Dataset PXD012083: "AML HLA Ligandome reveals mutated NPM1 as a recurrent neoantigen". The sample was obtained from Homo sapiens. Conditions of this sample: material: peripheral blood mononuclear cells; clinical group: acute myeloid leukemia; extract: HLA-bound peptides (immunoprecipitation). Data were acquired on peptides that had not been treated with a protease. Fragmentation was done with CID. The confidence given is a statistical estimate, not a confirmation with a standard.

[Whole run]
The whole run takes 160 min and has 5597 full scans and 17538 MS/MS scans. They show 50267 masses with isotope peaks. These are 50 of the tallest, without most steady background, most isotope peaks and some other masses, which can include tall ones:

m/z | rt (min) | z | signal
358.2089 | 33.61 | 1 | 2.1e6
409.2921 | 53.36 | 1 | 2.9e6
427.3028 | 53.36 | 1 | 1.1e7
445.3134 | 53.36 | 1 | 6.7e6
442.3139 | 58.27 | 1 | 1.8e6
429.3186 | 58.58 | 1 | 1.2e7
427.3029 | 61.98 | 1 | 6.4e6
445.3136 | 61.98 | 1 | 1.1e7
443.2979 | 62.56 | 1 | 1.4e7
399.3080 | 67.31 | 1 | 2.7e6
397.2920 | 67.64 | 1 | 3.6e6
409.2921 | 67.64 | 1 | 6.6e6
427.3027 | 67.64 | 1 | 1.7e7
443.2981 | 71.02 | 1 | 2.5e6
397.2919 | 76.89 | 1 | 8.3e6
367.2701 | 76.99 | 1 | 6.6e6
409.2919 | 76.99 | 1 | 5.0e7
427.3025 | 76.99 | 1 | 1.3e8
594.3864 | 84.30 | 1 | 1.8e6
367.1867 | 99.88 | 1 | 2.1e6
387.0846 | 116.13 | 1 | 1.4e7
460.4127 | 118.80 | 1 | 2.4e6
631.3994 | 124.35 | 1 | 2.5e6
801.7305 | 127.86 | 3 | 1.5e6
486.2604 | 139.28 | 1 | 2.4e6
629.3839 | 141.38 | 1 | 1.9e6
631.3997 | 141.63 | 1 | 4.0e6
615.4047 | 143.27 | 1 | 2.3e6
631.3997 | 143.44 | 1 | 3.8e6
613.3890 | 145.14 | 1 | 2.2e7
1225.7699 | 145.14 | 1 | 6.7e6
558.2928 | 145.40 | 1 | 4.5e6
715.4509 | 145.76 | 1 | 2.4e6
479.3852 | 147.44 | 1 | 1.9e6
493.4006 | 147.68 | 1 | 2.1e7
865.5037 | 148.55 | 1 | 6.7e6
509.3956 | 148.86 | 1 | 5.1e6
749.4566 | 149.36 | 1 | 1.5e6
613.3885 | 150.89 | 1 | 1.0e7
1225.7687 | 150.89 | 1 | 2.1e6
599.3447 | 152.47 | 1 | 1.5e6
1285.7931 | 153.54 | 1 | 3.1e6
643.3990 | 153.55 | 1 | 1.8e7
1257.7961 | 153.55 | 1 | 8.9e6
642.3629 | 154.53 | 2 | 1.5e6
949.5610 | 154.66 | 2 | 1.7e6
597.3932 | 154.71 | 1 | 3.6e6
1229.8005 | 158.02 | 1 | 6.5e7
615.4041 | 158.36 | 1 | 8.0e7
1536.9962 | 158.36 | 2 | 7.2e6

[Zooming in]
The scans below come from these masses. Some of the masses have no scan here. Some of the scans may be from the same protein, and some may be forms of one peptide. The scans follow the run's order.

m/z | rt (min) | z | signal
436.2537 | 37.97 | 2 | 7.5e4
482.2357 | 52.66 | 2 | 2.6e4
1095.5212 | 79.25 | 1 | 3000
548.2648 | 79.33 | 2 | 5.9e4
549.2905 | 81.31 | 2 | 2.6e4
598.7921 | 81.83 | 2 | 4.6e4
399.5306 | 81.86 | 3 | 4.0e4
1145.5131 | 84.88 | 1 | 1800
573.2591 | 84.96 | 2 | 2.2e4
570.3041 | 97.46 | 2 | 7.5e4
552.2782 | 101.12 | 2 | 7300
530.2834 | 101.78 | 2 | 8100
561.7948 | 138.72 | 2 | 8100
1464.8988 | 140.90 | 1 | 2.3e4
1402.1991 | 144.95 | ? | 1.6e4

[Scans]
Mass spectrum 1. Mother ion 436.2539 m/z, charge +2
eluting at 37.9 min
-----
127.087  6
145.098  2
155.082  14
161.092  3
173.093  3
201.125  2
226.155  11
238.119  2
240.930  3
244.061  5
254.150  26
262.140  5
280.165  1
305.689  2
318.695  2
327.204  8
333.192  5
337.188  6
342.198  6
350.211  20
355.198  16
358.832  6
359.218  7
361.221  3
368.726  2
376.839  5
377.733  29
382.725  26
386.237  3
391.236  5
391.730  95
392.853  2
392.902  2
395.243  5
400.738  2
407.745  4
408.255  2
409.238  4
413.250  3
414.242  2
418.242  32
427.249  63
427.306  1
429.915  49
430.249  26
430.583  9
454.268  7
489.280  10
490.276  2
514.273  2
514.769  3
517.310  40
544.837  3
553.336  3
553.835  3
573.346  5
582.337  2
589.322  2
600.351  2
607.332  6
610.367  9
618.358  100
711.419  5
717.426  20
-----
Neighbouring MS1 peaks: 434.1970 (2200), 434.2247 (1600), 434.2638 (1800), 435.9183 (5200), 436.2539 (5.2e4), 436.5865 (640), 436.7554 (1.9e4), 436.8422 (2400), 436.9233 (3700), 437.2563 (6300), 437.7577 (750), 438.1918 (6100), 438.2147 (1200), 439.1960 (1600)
Peaks accounted for: 127.09 [a2], 145.10 [internal TA-CO], 155.08 [b2], 173.09 [internal TA], 201.13 [internal VT], 226.16 [a3], 254.15 [b3], 327.20 [a4], 333.19 [y3], 337.19 [b4-H2O], 350.21 [y7-H2O++], 355.20 [b4], 359.22 [y7++], 382.73 [b8-H2O++], 391.73 [b8++], 407.75 [y8++], 427.25 [parent-H2O++], 517.31 [y5], 600.35 [y6-H2O], 618.36 [y6], 717.43 [y7]
Candidate: GPVTALSRA - 60%; or GPVATLSRA - 15%
The order of two neighbouring residues is in doubt.

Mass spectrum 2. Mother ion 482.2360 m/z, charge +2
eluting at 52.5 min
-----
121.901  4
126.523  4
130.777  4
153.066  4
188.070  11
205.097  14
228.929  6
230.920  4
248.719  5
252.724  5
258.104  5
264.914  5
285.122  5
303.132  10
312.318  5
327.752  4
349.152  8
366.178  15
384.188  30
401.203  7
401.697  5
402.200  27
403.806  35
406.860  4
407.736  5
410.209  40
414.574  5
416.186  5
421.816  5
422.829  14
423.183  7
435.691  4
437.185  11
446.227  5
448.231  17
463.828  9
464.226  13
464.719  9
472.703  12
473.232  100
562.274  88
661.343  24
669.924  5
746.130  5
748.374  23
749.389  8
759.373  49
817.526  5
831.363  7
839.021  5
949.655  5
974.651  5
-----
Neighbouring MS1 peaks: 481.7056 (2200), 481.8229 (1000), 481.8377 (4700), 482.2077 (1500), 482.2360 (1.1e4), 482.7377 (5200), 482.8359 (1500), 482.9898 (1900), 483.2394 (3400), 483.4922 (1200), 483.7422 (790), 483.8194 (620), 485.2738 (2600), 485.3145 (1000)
Peaks accounted for: 205.10 [y1], 285.12 [b4-H2O], 303.13 [b4], 366.18 [y6-NH3++], 384.19 [b5-H2O], 401.20 [y7-H2O++], 401.70 [y7-NH3++], 402.20 [b5], 410.21 [y7++], 448.23 [y3], 473.23 [parent-H2O++], 562.27 [y4], 661.34 [y5], 748.37 [y6], 759.37 [b8]
Candidate: GSASVNSRW - 99%

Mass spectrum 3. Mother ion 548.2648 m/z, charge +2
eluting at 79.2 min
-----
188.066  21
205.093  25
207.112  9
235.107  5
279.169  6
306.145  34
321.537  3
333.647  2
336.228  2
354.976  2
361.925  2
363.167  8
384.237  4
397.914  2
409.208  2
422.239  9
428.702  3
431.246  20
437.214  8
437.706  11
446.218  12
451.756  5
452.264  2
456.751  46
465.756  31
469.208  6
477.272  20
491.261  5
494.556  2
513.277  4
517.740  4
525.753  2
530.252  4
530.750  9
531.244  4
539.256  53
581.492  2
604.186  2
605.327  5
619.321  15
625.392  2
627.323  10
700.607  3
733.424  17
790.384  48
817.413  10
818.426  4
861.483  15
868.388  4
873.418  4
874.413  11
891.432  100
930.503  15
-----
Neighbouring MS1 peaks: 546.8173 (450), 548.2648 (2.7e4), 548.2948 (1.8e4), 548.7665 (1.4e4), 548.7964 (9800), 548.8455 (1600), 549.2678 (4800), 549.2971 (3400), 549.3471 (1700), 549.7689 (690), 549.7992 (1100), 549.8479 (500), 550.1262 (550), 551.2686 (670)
Peaks accounted for: 205.09 [y1], 306.15 [y2], 384.24 [b4], 437.21 [b8-H2O++], 437.71 [b8-NH3++], 446.22 [b8++], 469.21 [y3], 513.28 [b5], 539.26 [parent-H2O++], 627.32 [b6], 790.38 [b7], 868.39 [y6], 873.42 [b8-H2O], 874.41 [b8-NH3], 891.43 [b8]
Candidate: GAVRENYTW - 99%
Probable second peptide in the scan: AYQKQPTIF/2 at m/z 548.30, with 235.11 [b2], 279.17 [y2], 363.17 [b3], 477.27 [y4], 491.26 [b4], 605.33 [y5], 619.32 [b5], 733.42 [y6], 861.48 [y7], 930.50 [b8]

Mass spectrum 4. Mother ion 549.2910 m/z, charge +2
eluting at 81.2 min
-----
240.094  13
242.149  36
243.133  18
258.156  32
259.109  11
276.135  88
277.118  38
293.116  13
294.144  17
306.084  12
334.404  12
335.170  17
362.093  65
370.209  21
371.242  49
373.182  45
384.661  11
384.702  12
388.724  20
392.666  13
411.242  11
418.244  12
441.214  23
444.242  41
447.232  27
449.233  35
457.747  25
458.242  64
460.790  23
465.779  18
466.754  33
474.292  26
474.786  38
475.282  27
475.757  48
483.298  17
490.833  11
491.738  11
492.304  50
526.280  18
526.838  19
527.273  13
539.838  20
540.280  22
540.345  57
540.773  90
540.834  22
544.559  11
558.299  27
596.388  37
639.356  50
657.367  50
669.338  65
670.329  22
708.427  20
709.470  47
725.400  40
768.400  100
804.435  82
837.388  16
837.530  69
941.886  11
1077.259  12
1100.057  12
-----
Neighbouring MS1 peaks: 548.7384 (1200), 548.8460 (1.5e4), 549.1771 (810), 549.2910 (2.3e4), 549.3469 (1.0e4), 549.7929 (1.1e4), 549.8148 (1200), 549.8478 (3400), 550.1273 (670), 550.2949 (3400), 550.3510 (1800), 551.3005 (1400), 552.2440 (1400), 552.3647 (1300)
Peaks accounted for: 258.16 [b2], 276.14 [y2-H2O], 277.12 [y2-NH3], 294.14 [y2], 373.18 [b3], 441.21 [y3], 457.75 [b8-H2O++], 458.24 [b8-NH3++], 466.75 [b8++], 540.28 [y4], 540.77 [parent-NH3++], 558.30 [b5], 639.36 [b6-H2O], 657.37 [b6], 725.40 [y6], 804.44 [b7]
Candidate: RTDGKVFQF - 99%

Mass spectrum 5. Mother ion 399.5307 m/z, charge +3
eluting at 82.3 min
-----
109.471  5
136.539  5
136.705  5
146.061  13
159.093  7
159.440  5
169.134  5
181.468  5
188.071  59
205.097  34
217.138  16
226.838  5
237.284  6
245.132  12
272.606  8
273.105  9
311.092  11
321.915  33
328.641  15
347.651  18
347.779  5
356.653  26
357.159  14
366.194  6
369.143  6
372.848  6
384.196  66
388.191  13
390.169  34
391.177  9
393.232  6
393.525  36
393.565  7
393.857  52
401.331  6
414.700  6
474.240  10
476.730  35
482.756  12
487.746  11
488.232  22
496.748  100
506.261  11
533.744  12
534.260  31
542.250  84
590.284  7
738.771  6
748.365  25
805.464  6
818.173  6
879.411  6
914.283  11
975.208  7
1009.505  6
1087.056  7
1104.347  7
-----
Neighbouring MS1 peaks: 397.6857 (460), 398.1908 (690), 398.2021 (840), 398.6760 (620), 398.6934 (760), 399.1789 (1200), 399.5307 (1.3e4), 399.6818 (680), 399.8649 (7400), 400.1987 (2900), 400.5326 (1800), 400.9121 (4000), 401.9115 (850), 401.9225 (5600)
Peaks accounted for: 159.09 [Imm-W], 205.10 [y1], 217.14 [a2], 245.13 [b2], 366.19 [b6++], 393.53 [parent-H2O+++], 393.86 [parent-NH3+++], 414.70 [b7-NH3++], 476.73 [y7++], 487.75 [b8-H2O++], 488.23 [b8-NH3++], 496.75 [b8++], 542.25 [y8++]
Candidate: IMKDKDNFW - 98%

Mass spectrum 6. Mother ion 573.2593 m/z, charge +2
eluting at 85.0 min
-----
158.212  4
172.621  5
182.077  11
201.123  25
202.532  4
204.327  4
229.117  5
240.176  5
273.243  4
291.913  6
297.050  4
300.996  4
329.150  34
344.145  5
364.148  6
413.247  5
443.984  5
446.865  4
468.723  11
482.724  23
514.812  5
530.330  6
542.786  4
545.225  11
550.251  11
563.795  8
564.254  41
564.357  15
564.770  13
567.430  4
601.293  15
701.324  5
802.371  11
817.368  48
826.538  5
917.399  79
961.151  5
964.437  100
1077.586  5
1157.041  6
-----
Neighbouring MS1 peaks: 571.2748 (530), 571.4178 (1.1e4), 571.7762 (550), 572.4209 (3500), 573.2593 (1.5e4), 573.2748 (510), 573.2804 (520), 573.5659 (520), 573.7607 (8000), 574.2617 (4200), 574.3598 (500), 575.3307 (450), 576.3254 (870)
Peaks accounted for: 201.12 [a2], 229.12 [b2], 329.15 [y2], 344.15 [b3], 364.15 [internal SEF], 482.72 [b8++], 545.23 [y4], 564.25 [parent-H2O++], 601.29 [b5], 701.32 [y5], 802.37 [y6], 817.37 [b7], 917.40 [y7], 964.44 [b8]
Candidate: DIDTRSEFY - 99%

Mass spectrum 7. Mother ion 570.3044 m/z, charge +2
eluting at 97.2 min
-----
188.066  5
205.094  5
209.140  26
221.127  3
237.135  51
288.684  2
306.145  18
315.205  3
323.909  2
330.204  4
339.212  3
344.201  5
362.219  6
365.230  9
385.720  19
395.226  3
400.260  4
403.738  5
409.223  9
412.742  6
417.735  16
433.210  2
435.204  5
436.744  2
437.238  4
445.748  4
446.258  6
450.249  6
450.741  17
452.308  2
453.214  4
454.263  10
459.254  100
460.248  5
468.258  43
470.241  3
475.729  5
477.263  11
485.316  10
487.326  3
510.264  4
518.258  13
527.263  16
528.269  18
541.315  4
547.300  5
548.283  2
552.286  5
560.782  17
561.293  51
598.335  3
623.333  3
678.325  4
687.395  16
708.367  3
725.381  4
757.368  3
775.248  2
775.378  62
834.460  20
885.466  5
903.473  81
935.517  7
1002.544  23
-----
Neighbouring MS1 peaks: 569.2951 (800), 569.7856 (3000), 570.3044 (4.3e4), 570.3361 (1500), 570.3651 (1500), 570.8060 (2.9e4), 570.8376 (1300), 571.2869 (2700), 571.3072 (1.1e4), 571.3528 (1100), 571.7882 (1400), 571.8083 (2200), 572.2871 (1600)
Peaks accounted for: 209.14 [a2], 237.14 [b2], 306.15 [y2], 344.20 [b6++], 365.23 [b3], 409.22 [b7-NH3++], 417.74 [b7++], 435.20 [y3-H2O], 453.21 [y3], 459.25 [b8-H2O++], 468.26 [b8++], 470.24 [internal PPQF], 561.29 [parent-H2O++], 678.33 [y5], 687.40 [b6], 757.37 [y6-H2O], 775.38 [y6], 834.46 [b7], 885.47 [y7-H2O], 903.47 [y7], 935.52 [b8], 1002.54 [y8]
Candidate: HVKPPQFTW - 99%

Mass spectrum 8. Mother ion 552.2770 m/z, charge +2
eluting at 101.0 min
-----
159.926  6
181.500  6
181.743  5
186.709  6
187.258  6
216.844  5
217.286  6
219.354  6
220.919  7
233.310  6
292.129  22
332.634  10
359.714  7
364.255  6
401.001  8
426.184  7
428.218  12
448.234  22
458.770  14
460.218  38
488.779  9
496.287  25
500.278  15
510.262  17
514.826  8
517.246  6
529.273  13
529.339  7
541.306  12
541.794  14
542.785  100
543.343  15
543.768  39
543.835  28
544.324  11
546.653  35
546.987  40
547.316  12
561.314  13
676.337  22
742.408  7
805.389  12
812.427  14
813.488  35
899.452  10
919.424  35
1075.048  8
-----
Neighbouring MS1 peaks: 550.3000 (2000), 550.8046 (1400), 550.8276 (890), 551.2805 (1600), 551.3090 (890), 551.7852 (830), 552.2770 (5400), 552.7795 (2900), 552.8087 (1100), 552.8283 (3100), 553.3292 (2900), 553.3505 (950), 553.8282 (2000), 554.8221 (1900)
Peaks accounted for: 292.13 [y2], 428.22 [b4], 448.23 [y3], 460.22 [y7++], 543.77 [parent-NH3++], 561.31 [y4], 676.34 [y5], 805.39 [y6], 812.43 [b7], 899.45 [b8], 919.42 [y7]
Candidate: ALNEDLRSW - 99%

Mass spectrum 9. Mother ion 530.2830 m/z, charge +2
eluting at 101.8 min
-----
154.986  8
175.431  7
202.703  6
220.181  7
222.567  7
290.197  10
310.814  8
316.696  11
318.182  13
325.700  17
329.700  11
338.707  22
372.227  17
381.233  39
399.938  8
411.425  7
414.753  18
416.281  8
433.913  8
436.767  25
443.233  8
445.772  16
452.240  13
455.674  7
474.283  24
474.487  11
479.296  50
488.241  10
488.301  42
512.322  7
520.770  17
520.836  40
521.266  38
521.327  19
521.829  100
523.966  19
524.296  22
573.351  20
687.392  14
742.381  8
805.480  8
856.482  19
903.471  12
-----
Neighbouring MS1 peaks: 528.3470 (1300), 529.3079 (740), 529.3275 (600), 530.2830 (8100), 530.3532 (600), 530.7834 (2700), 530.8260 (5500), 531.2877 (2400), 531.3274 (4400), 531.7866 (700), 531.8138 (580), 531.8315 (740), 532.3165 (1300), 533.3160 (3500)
Peaks accounted for: 318.18 [y2], 443.23 [y7-H2O++], 452.24 [y7++], 474.28 [y3], 573.35 [y4], 687.39 [y5], 742.38 [b7], 903.47 [y7]
Candidate: GVDTNVRIW - 90%

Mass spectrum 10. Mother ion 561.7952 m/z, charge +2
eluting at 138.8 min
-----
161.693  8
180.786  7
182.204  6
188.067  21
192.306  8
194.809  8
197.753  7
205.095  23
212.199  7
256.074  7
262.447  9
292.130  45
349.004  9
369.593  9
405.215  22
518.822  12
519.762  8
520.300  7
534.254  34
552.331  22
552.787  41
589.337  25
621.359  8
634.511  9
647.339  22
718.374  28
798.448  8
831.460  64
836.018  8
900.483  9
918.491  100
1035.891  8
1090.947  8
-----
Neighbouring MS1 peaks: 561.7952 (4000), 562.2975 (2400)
Peaks accounted for: 205.10 [y1], 292.13 [y2], 405.22 [y3], 534.25 [y4], 552.79 [parent-H2O++], 589.34 [b5], 647.34 [y5], 718.37 [b6], 831.46 [b7], 900.48 [b8-H2O], 918.49 [b8]
Candidate: KAFELELSW - 99%

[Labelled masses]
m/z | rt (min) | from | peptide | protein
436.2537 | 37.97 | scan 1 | GPVTALSRA (uncertain) | -
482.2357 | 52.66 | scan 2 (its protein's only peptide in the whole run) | GSASVNSRW | CEP170 (rests on one peptide)
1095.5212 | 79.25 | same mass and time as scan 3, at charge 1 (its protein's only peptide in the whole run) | GAVRENYTW | NUDCD3 (rests on one peptide)
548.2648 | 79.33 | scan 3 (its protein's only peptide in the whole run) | GAVRENYTW | NUDCD3 (rests on one peptide)
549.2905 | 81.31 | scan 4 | RTDGKVFQF | RPL24
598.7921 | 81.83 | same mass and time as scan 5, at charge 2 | IMKDKDNFW | ACTR2
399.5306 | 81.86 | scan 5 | IMKDKDNFW | ACTR2
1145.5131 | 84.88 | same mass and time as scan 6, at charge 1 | DIDTRSEFY | ACTR2
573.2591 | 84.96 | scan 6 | DIDTRSEFY | ACTR2
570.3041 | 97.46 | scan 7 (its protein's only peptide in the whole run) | HVKPPQFTW | RNASE2 (rests on one peptide)
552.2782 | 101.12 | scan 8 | ALNEDLRSW | HLA-A (or a close relative)
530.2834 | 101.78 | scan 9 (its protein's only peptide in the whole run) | GVDTNVRIW | CHAF1B (rests on one peptide)
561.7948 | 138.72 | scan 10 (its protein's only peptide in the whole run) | KAFELELSW | PSMA3 (rests on one peptide)
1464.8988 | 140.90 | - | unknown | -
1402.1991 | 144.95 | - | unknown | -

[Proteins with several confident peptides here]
- Scans 5 and 6: 2 peptides of Actin-related protein 2 (ACTR2, P61160). These scans cover residues 290-298 and 364-372 of its 394 residues.